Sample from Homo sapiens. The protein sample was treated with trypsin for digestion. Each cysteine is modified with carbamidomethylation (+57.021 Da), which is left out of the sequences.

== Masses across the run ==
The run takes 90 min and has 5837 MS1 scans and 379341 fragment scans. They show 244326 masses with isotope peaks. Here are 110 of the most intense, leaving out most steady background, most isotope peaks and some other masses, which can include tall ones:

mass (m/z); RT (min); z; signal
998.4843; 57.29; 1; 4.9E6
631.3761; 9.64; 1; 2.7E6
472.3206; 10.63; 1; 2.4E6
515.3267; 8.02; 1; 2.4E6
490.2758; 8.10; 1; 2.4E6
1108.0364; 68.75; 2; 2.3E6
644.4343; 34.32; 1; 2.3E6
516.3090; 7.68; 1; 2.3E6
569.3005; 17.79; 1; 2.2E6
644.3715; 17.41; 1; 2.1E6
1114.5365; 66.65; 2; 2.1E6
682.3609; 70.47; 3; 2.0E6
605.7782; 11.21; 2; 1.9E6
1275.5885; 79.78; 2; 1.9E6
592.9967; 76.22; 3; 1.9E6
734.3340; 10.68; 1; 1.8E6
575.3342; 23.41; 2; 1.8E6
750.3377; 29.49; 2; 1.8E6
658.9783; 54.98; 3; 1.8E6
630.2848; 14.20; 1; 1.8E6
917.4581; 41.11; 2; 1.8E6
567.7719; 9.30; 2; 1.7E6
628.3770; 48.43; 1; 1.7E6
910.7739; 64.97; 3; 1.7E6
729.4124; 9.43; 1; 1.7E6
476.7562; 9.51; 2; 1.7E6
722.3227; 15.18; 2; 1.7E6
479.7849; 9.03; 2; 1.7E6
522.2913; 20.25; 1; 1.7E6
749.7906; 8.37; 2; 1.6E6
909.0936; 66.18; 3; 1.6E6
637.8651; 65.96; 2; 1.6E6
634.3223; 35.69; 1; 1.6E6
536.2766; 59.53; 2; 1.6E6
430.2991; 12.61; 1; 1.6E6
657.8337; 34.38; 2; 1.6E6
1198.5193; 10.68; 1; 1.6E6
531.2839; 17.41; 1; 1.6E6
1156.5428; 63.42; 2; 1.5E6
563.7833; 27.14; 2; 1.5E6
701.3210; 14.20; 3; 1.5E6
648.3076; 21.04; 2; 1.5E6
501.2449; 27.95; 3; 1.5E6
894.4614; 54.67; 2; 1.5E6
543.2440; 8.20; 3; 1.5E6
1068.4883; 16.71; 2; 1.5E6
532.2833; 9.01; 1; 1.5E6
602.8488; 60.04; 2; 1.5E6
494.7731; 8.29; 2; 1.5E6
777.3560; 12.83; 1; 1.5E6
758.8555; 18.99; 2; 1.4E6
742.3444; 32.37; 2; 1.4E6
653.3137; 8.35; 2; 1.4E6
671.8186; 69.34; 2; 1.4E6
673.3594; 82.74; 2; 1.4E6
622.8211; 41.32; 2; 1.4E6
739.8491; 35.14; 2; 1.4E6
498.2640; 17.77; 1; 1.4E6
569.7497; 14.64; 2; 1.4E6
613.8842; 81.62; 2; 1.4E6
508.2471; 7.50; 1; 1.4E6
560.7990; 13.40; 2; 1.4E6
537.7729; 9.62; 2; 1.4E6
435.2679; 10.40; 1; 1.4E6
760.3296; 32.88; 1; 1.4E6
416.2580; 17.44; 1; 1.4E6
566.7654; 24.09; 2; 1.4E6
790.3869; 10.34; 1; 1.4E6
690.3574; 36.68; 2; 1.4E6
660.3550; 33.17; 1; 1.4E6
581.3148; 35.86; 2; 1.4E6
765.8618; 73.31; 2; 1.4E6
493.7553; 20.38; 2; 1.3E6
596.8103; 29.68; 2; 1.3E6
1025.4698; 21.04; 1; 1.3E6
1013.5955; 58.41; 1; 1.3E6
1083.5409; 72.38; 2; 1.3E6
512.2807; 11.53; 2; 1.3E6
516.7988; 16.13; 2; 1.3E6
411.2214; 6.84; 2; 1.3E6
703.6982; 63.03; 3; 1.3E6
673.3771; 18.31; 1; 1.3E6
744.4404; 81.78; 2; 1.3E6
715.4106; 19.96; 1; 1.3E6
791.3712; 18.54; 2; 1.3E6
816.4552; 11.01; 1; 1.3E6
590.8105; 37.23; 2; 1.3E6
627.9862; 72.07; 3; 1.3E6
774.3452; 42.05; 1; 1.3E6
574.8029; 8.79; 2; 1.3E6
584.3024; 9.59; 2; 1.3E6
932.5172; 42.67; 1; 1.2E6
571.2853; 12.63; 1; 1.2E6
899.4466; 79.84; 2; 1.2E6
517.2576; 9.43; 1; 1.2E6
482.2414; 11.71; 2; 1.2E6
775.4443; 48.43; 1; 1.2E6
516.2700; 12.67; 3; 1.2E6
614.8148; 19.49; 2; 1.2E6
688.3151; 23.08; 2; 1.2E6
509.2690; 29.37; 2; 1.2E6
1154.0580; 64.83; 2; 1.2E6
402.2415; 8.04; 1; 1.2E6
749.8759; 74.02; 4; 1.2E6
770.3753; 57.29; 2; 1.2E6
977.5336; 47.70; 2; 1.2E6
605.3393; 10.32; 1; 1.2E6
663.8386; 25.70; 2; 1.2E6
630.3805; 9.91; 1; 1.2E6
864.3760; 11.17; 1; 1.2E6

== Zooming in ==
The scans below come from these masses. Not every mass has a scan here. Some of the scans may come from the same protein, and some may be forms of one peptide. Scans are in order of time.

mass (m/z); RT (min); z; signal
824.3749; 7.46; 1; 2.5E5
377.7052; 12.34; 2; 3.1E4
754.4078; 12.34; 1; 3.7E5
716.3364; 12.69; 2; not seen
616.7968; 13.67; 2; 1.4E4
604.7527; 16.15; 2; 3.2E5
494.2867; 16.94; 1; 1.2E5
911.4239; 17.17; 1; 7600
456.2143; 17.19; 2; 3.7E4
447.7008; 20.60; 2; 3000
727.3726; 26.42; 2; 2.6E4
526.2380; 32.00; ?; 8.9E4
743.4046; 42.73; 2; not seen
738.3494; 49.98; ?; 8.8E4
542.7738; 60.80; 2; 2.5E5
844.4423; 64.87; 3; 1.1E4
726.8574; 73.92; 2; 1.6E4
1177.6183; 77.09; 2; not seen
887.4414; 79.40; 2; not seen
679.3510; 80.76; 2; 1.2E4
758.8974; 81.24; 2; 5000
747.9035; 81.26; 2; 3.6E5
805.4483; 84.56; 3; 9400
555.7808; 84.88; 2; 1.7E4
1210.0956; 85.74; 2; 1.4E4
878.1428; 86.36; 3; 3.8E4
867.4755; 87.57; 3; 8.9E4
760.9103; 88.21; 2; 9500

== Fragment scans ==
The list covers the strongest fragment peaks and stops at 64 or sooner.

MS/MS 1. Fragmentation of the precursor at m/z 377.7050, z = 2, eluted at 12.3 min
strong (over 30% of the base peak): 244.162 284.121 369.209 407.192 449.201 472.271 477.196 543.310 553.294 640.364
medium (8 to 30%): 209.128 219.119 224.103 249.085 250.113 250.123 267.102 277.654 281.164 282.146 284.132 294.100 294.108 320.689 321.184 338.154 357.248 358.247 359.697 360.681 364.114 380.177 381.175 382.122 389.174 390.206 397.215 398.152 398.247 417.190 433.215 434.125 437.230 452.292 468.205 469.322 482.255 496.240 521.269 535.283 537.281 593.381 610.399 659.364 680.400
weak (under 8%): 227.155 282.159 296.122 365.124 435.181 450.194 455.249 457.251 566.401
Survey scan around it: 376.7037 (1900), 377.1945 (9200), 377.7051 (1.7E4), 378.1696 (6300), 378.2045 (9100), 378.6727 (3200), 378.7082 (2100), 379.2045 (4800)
Peak identities: 244.162 = y2+, 357.248 = y3+, 472.271 = y4+, 543.310 = y5+, 640.364 = y6+, 320.689 = y6++, 455.249 = y4-NH3+, 284.121 = PAD internal
Best match: NPADLPK, probability 85%

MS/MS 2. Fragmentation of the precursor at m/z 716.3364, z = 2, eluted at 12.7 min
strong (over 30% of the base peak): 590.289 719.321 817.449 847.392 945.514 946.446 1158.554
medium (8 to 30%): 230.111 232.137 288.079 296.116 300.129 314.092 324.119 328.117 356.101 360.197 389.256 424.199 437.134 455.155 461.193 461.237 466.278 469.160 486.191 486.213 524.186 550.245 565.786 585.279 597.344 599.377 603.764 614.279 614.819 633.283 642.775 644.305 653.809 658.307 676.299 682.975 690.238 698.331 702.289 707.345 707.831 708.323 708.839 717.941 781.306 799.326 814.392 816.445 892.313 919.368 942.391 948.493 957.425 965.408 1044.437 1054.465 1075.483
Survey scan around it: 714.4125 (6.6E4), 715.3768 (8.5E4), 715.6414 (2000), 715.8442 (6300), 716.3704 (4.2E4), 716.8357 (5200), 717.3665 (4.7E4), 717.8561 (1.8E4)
Peak identities: 232.137 = y2+, 360.197 = y3+, 461.237 = y4+, 590.289 = y5+, 719.321 = y6+, 847.392 = y7+, 424.199 = y7++, 946.446 = y8+, 1075.483 = y9+, 486.213 = b4+, 585.279 = b5+, 702.289 = y6-NH3+, 1054.465 = b9-H2O+
Best match: LDQEVQEETQGR, probability 99%

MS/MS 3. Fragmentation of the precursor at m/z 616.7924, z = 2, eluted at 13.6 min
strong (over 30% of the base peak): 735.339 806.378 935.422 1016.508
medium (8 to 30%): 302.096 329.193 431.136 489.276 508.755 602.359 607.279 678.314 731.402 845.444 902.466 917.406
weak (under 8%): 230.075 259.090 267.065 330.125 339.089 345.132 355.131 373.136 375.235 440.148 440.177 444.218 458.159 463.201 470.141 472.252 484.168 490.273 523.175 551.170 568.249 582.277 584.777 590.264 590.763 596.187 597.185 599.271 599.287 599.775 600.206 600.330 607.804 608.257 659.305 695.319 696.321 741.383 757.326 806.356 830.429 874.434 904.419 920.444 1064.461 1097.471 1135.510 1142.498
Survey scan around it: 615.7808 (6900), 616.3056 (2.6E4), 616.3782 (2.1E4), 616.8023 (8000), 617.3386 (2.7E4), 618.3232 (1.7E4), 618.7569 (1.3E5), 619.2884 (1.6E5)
Peak identities: 375.235 = y3+, 489.276 = y4+, 602.359 = y5+, 731.402 = y6+, 845.444 = y7+, 902.466 = y8+, 1016.508 = y9+, 508.755 = y9++, 472.252 = y4-NH3+
Best match: TDNGNELNTVR, probability 99%

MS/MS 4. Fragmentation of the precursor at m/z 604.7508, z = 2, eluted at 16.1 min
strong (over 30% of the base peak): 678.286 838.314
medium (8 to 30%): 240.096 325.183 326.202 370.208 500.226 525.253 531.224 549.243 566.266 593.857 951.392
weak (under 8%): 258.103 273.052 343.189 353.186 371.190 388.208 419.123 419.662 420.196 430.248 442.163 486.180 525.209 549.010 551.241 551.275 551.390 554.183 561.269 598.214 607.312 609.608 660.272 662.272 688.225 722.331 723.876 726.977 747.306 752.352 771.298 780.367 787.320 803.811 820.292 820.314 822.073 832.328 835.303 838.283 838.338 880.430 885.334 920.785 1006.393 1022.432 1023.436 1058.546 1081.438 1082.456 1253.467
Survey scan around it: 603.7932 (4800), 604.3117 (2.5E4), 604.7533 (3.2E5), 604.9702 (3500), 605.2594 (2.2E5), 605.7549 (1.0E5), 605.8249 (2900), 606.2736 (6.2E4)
Peak identities: 420.196 = y3+, 549.243 = y4+, 678.286 = y5+, 838.314 = y6+, 419.662 = y6++, 951.392 = y7+, 1022.432 = y8+, 371.190 = b4+, 531.224 = b5+, 660.272 = b6+, 820.314 = y6-H2O+, 240.096 = b3-H2O+, 353.186 = b4-H2O+, 771.298 = b7-H2O+, 885.334 = b8-H2O+, 419.123 = CEE internal
Best match: EGALCEENMR, probability 99%

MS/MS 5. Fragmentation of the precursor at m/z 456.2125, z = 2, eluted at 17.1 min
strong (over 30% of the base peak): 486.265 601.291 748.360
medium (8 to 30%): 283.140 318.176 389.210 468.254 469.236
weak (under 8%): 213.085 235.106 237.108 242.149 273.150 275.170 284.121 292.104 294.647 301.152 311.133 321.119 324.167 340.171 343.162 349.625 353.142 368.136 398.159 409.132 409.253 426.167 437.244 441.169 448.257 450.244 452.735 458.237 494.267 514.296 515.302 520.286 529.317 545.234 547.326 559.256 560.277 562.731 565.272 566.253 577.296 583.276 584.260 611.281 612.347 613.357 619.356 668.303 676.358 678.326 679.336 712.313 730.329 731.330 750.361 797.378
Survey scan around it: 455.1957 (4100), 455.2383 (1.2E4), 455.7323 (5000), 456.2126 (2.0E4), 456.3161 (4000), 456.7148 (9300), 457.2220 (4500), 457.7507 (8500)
Peak identities: 318.176 = y3+, 389.210 = y4+, 486.265 = y5+, 601.291 = y6+, 301.152 = y6++, 748.360 = y7+, 311.133 = b2+, 426.167 = b3+, 469.236 = y5-NH3+, 583.276 = y6-H2O+, 584.260 = y6-NH3+, 731.330 = y7-NH3+, 283.140 = a2+, 213.085 = DP internal, 284.121 = DPA internal
Best match: YFDPANGK, probability 99%

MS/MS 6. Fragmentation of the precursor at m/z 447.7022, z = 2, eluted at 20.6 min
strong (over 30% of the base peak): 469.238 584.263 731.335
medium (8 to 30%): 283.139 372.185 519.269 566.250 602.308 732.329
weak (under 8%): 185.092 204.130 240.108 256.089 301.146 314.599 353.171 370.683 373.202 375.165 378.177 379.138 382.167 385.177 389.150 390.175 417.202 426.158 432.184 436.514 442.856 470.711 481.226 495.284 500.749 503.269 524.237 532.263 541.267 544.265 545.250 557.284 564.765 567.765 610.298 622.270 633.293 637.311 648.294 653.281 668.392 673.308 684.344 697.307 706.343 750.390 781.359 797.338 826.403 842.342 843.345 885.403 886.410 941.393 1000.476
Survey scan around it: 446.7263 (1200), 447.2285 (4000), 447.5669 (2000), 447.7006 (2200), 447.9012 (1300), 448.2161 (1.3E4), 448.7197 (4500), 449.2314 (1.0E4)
Relative to scan 5, this peptide measures about 17.02 Da lighter. The peaks in common include scan 5's b3+. Moved by the same mass: scan 5's y4+ to 372.185, y5+ to 469.238, y6+ to 584.263, y7+ to 731.335.
Peak identities: 204.130 = y2+, 301.146 = y3+, 372.185 = y4+, 469.238 = y5+, 584.263 = y6+, 731.335 = y7+, 426.158 = b3+, 566.250 = y6-H2O+, 283.139 = a2+
Best match: YFDPAN(-nh3)GK, probability 75%

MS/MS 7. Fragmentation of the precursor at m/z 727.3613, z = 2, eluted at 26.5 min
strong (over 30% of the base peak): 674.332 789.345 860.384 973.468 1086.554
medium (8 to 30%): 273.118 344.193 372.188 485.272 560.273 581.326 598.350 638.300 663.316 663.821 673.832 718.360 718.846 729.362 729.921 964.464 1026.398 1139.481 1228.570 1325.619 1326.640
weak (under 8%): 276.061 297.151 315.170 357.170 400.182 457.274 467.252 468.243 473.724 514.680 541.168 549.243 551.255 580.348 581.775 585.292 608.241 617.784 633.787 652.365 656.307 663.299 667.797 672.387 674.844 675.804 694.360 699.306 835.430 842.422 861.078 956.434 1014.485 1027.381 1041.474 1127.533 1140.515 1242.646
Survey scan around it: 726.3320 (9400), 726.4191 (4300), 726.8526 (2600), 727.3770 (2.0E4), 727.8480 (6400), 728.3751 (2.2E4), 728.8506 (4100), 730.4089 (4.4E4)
Peak identities: 835.430 = y7+, 964.464 = y8+, 1127.533 = y9+, 1228.570 = y10+, 1325.619 = y11+, 663.316 = y11++, 473.724 = y8-H2O++, 718.360 = prec-H2O++, 718.846 = prec-NH3++, 663.821 = y11++ M+1
Best match: KPTYESYELPAR, probability 90%

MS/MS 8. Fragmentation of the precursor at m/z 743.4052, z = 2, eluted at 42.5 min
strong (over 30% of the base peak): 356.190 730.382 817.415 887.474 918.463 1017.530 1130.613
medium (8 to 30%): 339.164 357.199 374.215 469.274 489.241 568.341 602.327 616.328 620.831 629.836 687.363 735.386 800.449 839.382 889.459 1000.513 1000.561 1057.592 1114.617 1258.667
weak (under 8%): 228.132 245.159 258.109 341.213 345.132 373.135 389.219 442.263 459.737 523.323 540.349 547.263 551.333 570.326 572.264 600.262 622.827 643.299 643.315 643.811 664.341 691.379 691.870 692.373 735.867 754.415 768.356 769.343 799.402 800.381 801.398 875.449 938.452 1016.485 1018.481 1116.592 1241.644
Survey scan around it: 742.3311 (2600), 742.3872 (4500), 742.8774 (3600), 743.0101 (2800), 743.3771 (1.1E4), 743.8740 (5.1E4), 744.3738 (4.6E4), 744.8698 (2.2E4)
Peak identities: 374.215 = y3+, 489.241 = y4+, 602.327 = y5+, 730.382 = y6+, 817.415 = y7+, 918.463 = y8+, 459.737 = y8++, 1017.530 = y9+, 1130.613 = y10+, 1258.667 = y11+, 629.836 = y11++, 228.132 = b2+, 356.190 = b3+, 469.274 = b4+, 568.341 = b5+, 799.402 = y7-H2O+, 800.381 = y7-NH3+, 1000.513 = y9-NH3+, 1241.644 = y11-NH3+, 620.831 = y11-H2O++, 339.164 = b3-NH3+, 540.349 = a5+, 442.263 = QLVT internal
Best match: NIQLVTSQIDAQR, probability 99%

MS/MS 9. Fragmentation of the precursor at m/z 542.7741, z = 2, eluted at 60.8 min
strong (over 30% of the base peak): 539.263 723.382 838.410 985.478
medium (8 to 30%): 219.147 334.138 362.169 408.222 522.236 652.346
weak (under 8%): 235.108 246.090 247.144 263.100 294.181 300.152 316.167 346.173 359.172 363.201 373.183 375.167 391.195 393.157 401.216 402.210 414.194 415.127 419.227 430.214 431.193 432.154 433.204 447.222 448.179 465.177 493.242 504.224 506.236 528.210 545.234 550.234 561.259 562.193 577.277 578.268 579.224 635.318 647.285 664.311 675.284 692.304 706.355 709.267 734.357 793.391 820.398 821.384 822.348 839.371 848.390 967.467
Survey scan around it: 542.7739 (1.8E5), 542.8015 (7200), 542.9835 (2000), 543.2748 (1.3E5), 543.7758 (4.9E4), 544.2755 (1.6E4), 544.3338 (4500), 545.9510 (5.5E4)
Peak identities: 294.181 = y2+, 408.222 = y3+, 539.263 = y4+, 652.346 = y5+, 723.382 = y6+, 838.410 = y7+, 985.478 = y8+, 493.242 = y8++, 247.144 = b2+, 362.169 = b3+, 433.204 = b4+, 391.195 = y3-NH3+, 522.236 = y4-NH3+, 635.318 = y5-NH3+, 706.355 = y6-NH3+, 820.398 = y7-H2O+, 821.384 = y7-NH3+, 967.467 = y8-H2O+, 219.147 = a2+, 235.108 = FD-CO internal, 246.090 = MN internal, 263.100 = FD internal, 300.152 = DAI internal, 316.167 = AIM internal, 334.138 = FDA internal, 359.172 = IMN internal, 393.157 = MNF internal, 430.214 = AIMN internal, 431.193 = DAIM internal, 447.222 = FDAI internal
Best match: VFDAIMNFK, probability 99%

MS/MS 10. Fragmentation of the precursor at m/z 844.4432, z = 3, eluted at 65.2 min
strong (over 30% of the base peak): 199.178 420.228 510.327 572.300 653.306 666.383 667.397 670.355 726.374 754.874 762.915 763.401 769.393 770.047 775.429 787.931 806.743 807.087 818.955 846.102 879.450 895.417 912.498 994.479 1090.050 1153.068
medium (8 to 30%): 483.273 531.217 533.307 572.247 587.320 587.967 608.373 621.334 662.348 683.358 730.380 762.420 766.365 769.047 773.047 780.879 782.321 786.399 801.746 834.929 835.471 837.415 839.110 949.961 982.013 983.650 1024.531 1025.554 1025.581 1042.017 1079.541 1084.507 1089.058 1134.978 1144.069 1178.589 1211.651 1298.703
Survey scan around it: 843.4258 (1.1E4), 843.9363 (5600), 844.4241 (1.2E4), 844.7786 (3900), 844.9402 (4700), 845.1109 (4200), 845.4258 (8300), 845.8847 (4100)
Peak identities: 420.228 = y3+, 533.307 = y4+, 662.348 = y5+, 775.429 = y6+, 912.498 = y7+, 1025.581 = y8+, 1211.651 = y10+, 670.355 = y12++, 762.420 = y14++, 818.955 = y15++, 1153.068 = y21++, 572.300 = b5+, 895.417 = b8+, 1079.541 = y20-H2O++, 1144.069 = y21-H2O++, 199.178 = a2+
Best match: IIEESGEHIIAGAGELHLEICLK, probability 98%

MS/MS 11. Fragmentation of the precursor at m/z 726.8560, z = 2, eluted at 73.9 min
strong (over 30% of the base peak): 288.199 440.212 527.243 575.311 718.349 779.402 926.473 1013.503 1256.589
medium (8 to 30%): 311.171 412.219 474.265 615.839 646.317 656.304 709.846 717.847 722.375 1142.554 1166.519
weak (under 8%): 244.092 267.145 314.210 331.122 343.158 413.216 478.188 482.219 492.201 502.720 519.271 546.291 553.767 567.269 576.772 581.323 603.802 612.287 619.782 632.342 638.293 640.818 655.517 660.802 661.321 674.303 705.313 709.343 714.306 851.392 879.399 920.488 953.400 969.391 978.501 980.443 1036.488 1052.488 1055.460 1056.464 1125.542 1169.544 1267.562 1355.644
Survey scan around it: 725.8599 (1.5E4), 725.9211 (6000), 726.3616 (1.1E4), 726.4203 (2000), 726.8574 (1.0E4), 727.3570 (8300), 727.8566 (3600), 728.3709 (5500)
Peak identities: 288.199 = y2+, 474.265 = y4+, 575.311 = y5+, 722.375 = y6+, 779.402 = y7+, 926.473 = y8+, 1013.503 = y9+, 1142.554 = y10+, 1256.589 = y11+, 1355.644 = y12+, 311.171 = b3+, 440.212 = b4+, 527.243 = b5+, 674.303 = b6+, 619.782 = y11-H2O++, 656.304 = b6-H2O+, 714.306 = b7-NH3+, 412.219 = a4+, 646.317 = a6+, 717.847 = prec-H2O++, 718.349 = prec-NH3++, 244.092 = NE internal, 331.122 = NES internal, 343.158 = VNE internal, 478.188 = NESF internal
Best match: PVNESFGFTADLR, probability 99%

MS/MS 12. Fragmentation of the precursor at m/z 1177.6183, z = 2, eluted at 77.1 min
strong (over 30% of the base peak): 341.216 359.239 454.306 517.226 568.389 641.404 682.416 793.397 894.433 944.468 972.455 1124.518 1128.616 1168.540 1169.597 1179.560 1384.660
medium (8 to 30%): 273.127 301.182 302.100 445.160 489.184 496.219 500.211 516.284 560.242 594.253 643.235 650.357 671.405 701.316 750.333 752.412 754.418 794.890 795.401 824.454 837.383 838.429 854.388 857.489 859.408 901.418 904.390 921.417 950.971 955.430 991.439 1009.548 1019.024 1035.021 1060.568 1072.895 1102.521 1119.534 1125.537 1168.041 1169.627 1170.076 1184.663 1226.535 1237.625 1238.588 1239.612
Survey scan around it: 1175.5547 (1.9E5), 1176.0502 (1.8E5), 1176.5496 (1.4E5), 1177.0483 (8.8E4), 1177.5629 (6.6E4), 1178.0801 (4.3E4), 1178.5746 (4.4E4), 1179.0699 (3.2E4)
Peak identities: 359.239 = y3+, 793.397 = y15++, 894.433 = y17++, 950.971 = y18++, 341.216 = b3+, 454.306 = b4+, 682.416 = b6+, 1060.568 = b10+, 752.412 = b7-NH3+
Best match: LINLIDSPGHVDFSSEVTAALR, probability 45%

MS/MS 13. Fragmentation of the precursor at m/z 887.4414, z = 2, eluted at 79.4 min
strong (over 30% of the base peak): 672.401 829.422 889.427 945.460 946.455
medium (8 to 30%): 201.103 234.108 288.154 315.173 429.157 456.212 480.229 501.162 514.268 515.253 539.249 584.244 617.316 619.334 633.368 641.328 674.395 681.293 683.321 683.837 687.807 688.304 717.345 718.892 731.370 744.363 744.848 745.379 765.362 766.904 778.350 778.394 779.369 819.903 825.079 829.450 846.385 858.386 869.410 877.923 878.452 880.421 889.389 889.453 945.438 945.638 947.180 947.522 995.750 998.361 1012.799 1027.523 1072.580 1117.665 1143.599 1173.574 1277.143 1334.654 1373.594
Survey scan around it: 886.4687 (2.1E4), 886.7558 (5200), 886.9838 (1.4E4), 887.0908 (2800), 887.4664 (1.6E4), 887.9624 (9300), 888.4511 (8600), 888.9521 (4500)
Peak identities: 829.422 = y8+, 731.370 = b6+, 846.385 = b7+, 945.460 = b8+, 1373.594 = b12+, 878.452 = prec-H2O++, 946.455 = b8+ M+1
Best match: YVEPIEDVPCGNIVGL, probability 60%

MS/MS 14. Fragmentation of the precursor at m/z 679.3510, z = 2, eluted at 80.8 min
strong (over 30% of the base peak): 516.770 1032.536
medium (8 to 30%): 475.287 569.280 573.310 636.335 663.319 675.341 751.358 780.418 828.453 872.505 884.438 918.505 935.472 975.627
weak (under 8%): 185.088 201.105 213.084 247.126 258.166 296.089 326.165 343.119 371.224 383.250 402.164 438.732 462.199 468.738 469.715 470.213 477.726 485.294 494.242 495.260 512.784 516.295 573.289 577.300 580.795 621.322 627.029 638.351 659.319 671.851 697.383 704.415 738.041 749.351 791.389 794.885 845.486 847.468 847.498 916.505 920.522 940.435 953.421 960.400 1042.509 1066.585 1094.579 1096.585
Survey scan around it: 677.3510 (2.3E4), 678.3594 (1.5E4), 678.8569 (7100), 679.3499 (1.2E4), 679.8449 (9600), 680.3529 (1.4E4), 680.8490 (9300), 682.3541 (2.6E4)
Peak identities: 636.335 = y5+, 751.358 = y6+, 935.472 = y8+, 1032.536 = y9+, 516.770 = y9++, 573.310 = y10++, 213.084 = b2+, 326.165 = b3+, 1096.585 = b10+, 185.088 = a2+
Best match: (+26)-EGIPALDNFLDK, probability 85%

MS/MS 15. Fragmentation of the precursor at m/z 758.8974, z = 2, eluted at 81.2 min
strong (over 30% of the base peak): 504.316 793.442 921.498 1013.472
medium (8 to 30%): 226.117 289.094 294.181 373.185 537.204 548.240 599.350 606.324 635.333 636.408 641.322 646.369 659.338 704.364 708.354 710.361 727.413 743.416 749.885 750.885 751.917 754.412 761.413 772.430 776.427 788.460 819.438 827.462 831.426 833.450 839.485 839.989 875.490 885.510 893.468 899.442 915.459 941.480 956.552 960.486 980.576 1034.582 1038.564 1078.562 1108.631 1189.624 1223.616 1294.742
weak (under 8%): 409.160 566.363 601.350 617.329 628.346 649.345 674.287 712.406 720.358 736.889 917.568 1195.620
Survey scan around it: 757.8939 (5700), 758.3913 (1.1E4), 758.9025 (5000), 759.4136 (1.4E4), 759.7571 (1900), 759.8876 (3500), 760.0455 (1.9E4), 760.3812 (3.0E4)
Peak identities: 294.181 = y2+, 504.316 = y4+, 641.322 = y5+, 754.412 = y6+, 980.576 = y8+, 1108.631 = y9+, 409.160 = b3+, 537.204 = b4+, 1013.472 = b8+, 1223.616 = b10+, 1195.620 = a10+, 749.885 = prec-H2O++
Best match: TFCQLILDPIFK with a sodium ion in place of a proton (+21.982 Da); the site is not settled, probability 90%

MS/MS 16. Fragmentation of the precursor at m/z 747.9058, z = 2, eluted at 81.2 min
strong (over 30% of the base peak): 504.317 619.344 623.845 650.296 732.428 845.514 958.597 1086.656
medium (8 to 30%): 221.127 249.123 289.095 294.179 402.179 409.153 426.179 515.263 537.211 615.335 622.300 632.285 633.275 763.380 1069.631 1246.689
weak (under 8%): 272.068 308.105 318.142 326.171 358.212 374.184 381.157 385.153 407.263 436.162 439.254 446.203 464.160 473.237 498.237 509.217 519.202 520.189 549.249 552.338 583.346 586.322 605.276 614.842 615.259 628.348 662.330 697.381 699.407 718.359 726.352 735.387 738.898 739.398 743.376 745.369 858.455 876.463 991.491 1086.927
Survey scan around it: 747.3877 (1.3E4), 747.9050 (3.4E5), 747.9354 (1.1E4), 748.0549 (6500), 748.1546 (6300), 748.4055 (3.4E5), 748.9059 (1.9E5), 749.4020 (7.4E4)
Compared with scan 15, this peptide measures about 21.98 Da lighter. Recurring here: that scan's b3+, b4+, y2+ and y4+. Moved by the same mass: that scan's b8+ to 991.491, y5+ to 619.344, y6+ to 732.428, y8+ to 958.597, y9+ to 1086.656.
Peak identities: 294.179 = y2+, 407.263 = y3+, 504.317 = y4+, 619.344 = y5+, 732.428 = y6+, 845.514 = y7+, 958.597 = y8+, 1086.656 = y9+, 1246.689 = y10+, 623.845 = y10++, 697.381 = y11++, 249.123 = b2+, 409.153 = b3+, 537.211 = b4+, 650.296 = b5+, 763.380 = b6+, 876.463 = b7+, 991.491 = b8+, 1069.631 = y9-NH3+, 614.842 = y10-H2O++, 615.335 = y10-NH3++, 519.202 = b4-H2O+, 520.189 = b4-NH3+, 632.285 = b5-H2O+, 633.275 = b5-NH3+, 745.369 = b6-H2O+, 858.455 = b7-H2O+, 221.127 = a2+, 381.157 = a3+, 509.217 = a4+, 622.300 = a5+, 735.387 = a6+, 738.898 = prec-H2O++, 739.398 = prec-NH3++, 289.095 = CQ internal, 308.105 = FC internal, 326.171 = LDP internal, 358.212 = PIF internal, 402.179 = CQL internal, 436.162 = FCQ internal, 439.254 = ILDP internal, 473.237 = DPIF internal, 515.263 = CQLI internal, 549.249 = FCQL internal
Best match: TFCQLILDPIFK, probability 99%

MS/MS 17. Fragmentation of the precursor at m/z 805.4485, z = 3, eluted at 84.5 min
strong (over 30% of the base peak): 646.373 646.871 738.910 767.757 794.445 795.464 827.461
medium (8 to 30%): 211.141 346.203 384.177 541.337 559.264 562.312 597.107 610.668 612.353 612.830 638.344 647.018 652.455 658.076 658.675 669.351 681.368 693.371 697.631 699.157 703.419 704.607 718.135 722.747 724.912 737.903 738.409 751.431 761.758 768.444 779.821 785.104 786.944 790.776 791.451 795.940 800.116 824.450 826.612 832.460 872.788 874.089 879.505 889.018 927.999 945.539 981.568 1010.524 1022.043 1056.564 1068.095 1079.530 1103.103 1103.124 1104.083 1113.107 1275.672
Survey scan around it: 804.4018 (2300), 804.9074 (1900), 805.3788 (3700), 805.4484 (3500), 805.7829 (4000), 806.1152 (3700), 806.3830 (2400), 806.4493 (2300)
Peak identities: 346.203 = y3+, 827.461 = y8+, 646.373 = y12++, 768.444 = y14++, 832.460 = y15++, 889.018 = y16++, 945.539 = y17++, 767.757 = y22+++, 211.141 = b2+, 638.344 = b7+, 751.431 = b8+, 879.505 = b9+, 1010.524 = b10+, 737.903 = b14++, 794.445 = b15++, 646.871 = y12++ M+1, 738.409 = b14++ M+1, 738.910 = b14++ M+2
Best match: LPAGDALLQMITIHLPSPVTAQK, probability 70%

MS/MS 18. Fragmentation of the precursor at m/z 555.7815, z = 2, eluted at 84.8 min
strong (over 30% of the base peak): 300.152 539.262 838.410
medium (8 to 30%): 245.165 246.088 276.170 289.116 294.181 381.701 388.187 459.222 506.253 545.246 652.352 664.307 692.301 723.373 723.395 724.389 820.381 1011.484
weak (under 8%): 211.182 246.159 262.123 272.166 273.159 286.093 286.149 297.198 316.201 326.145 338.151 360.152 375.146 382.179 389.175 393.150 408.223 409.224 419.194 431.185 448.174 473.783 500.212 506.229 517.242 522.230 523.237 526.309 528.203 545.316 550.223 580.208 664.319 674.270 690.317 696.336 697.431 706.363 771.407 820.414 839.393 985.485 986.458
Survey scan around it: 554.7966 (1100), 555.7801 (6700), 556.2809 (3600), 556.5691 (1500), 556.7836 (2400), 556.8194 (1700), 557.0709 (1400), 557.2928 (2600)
Compared with scan 9, this peptide measures about 26.01 Da heavier. Recurring here: scan 9's y2+, y3+, y4+, y5+, y6+, y7+ and y8+. Moved by the same mass: that scan's b2+ to 273.159, b3+ to 388.187, b4+ to 459.222.
Peak identities: 294.181 = y2+, 408.223 = y3+, 539.262 = y4+, 652.352 = y5+, 723.395 = y6+, 838.410 = y7+, 985.485 = y8+, 273.159 = b2+, 388.187 = b3+, 459.222 = b4+, 276.170 = y2-H2O+, 522.230 = y4-NH3+, 706.363 = y6-NH3+, 245.165 = a2+
Best match: (+26)-VFDAIMNFK, probability 85%

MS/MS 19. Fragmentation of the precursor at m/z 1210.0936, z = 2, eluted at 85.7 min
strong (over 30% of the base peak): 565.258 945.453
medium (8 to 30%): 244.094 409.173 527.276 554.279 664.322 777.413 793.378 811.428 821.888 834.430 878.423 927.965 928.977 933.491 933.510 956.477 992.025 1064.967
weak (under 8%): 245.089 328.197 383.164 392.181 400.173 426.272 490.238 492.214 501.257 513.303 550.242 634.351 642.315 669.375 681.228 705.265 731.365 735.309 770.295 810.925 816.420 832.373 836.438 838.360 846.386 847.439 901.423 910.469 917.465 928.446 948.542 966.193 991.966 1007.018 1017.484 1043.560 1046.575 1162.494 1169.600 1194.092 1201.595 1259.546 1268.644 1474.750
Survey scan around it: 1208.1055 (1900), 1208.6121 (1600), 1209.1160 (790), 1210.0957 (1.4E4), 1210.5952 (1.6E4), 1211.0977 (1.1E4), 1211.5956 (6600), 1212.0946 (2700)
Peak identities: 409.173 = y3+, 565.258 = y5+, 664.322 = y6+, 777.413 = y7+, 834.430 = y8+, 933.510 = y9+, 1046.575 = y10+, 1474.750 = y14+, 392.181 = b3+, 731.365 = b6+, 846.386 = b7+, 945.453 = b8+, 1259.546 = b11+, 490.238 = y4-H2O+, 816.420 = y8-H2O+, 1201.595 = prec-NH3++, 244.094 = DQ internal, 554.279 = PIEDV internal
Best match: YVEPIEDVPCGNIVGLVGVDQF, probability 99%

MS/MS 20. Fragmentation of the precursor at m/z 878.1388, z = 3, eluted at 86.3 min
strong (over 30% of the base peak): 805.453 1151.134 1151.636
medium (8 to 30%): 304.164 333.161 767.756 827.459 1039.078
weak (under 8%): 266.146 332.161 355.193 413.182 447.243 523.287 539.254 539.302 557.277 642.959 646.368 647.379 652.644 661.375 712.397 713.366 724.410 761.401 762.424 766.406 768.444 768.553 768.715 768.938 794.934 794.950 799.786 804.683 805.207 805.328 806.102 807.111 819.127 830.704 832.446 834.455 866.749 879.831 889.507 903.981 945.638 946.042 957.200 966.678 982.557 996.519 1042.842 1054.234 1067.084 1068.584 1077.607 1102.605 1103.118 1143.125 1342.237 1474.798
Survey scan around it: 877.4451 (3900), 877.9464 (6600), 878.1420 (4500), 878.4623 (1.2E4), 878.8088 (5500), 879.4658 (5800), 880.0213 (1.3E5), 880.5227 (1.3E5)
Peak identities: 827.459 = y8+, 1077.607 = y10+, 539.302 = y10++, 646.368 = y12++, 768.444 = y14++, 1067.084 = y20++, 1102.605 = y21++, 1151.134 = y22++, 767.756 = y22+++, 805.453 = y23+++, 332.161 = b2+, 557.277 = b5+, 712.397 = y7-H2O+, 539.254 = b5-H2O+, 304.164 = a2+, 1151.636 = y22++ M+1
Best match: W(diox)LPAGDALLQMITIHLPSPVTAQK, probability 40%

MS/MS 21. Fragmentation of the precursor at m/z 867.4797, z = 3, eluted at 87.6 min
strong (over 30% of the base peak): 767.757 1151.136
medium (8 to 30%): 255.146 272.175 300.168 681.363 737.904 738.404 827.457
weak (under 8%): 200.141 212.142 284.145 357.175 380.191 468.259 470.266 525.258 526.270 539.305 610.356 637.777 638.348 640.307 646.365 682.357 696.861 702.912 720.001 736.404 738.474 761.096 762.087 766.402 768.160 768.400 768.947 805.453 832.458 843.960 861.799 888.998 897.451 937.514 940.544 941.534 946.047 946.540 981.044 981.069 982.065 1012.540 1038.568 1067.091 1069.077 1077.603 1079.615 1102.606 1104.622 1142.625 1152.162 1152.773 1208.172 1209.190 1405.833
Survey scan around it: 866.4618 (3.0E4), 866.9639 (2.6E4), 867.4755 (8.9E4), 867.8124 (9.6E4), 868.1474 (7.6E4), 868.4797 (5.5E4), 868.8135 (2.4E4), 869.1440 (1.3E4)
Peak identities: 827.457 = y8+, 940.544 = y9+, 1077.603 = y10+, 539.305 = y10++, 646.365 = y12++, 702.912 = y13++, 832.458 = y15++, 888.998 = y16++, 981.069 = y18++, 1038.568 = y19++, 1067.091 = y20++, 1102.606 = y21++, 1151.136 = y22++, 767.757 = y22+++, 805.453 = y23+++, 300.168 = b2+, 468.259 = b4+, 640.307 = b6+, 937.514 = b9+, 1142.625 = y22-NH3++, 1069.077 = b20-NH3++, 272.175 = a2+, 861.799 = prec-NH3+++, 357.175 = GDAL internal
Best match: WLPAGDALLQMITIHLPSPVTAQK, probability 99%

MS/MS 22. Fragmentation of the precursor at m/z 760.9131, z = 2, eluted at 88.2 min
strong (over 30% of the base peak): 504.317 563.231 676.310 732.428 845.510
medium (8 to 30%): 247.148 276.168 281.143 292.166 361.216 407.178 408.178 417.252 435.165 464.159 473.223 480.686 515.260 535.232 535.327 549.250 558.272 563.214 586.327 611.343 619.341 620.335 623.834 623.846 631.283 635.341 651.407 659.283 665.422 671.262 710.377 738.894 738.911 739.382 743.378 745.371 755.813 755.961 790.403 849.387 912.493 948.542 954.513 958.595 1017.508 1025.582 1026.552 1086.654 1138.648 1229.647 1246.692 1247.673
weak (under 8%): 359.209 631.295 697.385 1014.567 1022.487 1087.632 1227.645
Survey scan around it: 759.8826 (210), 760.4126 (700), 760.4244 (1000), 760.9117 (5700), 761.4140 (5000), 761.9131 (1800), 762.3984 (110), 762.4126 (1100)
Relative to scan 16, this peptide measures about 26.01 Da heavier. Recurring here: that scan's y5+, y6+, y7+, y8+, y9+, y10+, y10++ and y11++. Moved by the same mass: scan 16's b3+ to 435.165, b4+ to 563.231, b5+ to 676.310, b8+ to 1017.508.
Peak identities: 504.317 = y4+, 619.341 = y5+, 732.428 = y6+, 845.510 = y7+, 958.595 = y8+, 1086.654 = y9+, 1246.692 = y10+, 623.846 = y10++, 697.385 = y11++, 435.165 = b3+, 563.231 = b4+, 676.310 = b5+, 1017.508 = b8+, 1227.645 = b10+, 276.168 = y2-H2O+, 1229.647 = y10-NH3+, 659.283 = b5-NH3+, 247.148 = a2+, 407.178 = a3+, 535.232 = a4+, 549.250 = FCQL internal
Best match: (+26)-TFCQLILDPIFK, probability 90%

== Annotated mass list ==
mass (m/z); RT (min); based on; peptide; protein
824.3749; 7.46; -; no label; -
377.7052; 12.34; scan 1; NPADLPK; EEF2
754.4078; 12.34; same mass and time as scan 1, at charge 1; NPADLPK; EEF2
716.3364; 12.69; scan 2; LDQEVQEETQGR; CD33
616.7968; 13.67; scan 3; TDNGNELNTVR; FABP2
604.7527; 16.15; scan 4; EGALCEENMR; EEF2
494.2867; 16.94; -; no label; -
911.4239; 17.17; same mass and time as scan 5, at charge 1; YFDPANGK; EEF2
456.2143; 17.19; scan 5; YFDPANGK; EEF2
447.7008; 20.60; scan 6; YFDPAN(-nh3)GK (uncertain); EEF2, if the peptide is right
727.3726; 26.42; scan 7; KPTYESYELPAR; ATP7A
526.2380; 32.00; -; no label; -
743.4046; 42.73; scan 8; NIQLVTSQIDAQR; ALYREF
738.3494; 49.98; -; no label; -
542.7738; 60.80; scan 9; VFDAIMNFK; EEF2
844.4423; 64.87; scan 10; IIEESGEHIIAGAGELHLEICLK; EEF2
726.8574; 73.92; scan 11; PVNESFGFTADLR; EEF2
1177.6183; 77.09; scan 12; LINLIDSPGHVDFSSEVTAALR (only a guess); EEF2, if the peptide is right
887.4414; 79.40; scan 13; YVEPIEDVPCGNIVGL (uncertain); EEF2, if the peptide is right
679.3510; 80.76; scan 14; (+26)-EGIPALDNFLDK; EEF2
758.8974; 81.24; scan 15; TFCQLILDPIFK + a sodium ion in place of a proton (+21.982 Da) (site open); EEF2
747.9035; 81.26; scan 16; TFCQLILDPIFK; EEF2
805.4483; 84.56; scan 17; LPAGDALLQMITIHLPSPVTAQK (uncertain); EEF2, if the peptide is right
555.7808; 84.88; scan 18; (+26)-VFDAIMNFK; EEF2
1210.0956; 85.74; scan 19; YVEPIEDVPCGNIVGLVGVDQF; EEF2
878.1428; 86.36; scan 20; W(diox)LPAGDALLQMITIHLPSPVTAQK (only a guess); EEF2, if the peptide is right
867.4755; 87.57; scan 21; WLPAGDALLQMITIHLPSPVTAQK; EEF2
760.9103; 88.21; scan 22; (+26)-TFCQLILDPIFK; EEF2

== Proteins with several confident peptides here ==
- Scans 1, 4, 5, 9, 10, 11, 14, 15, 16, 18, 19, 21 and 22: 10 peptides of Elongation factor 2 (EEF2, P13639). These scans cover residues 265-272, 288-308, 343-366, 457-478, 513-519, 537-559, 689-698, 789-801 and 846-857 of its 858 residues. Scans 6, 12, 13, 17 and 20 may belong here too.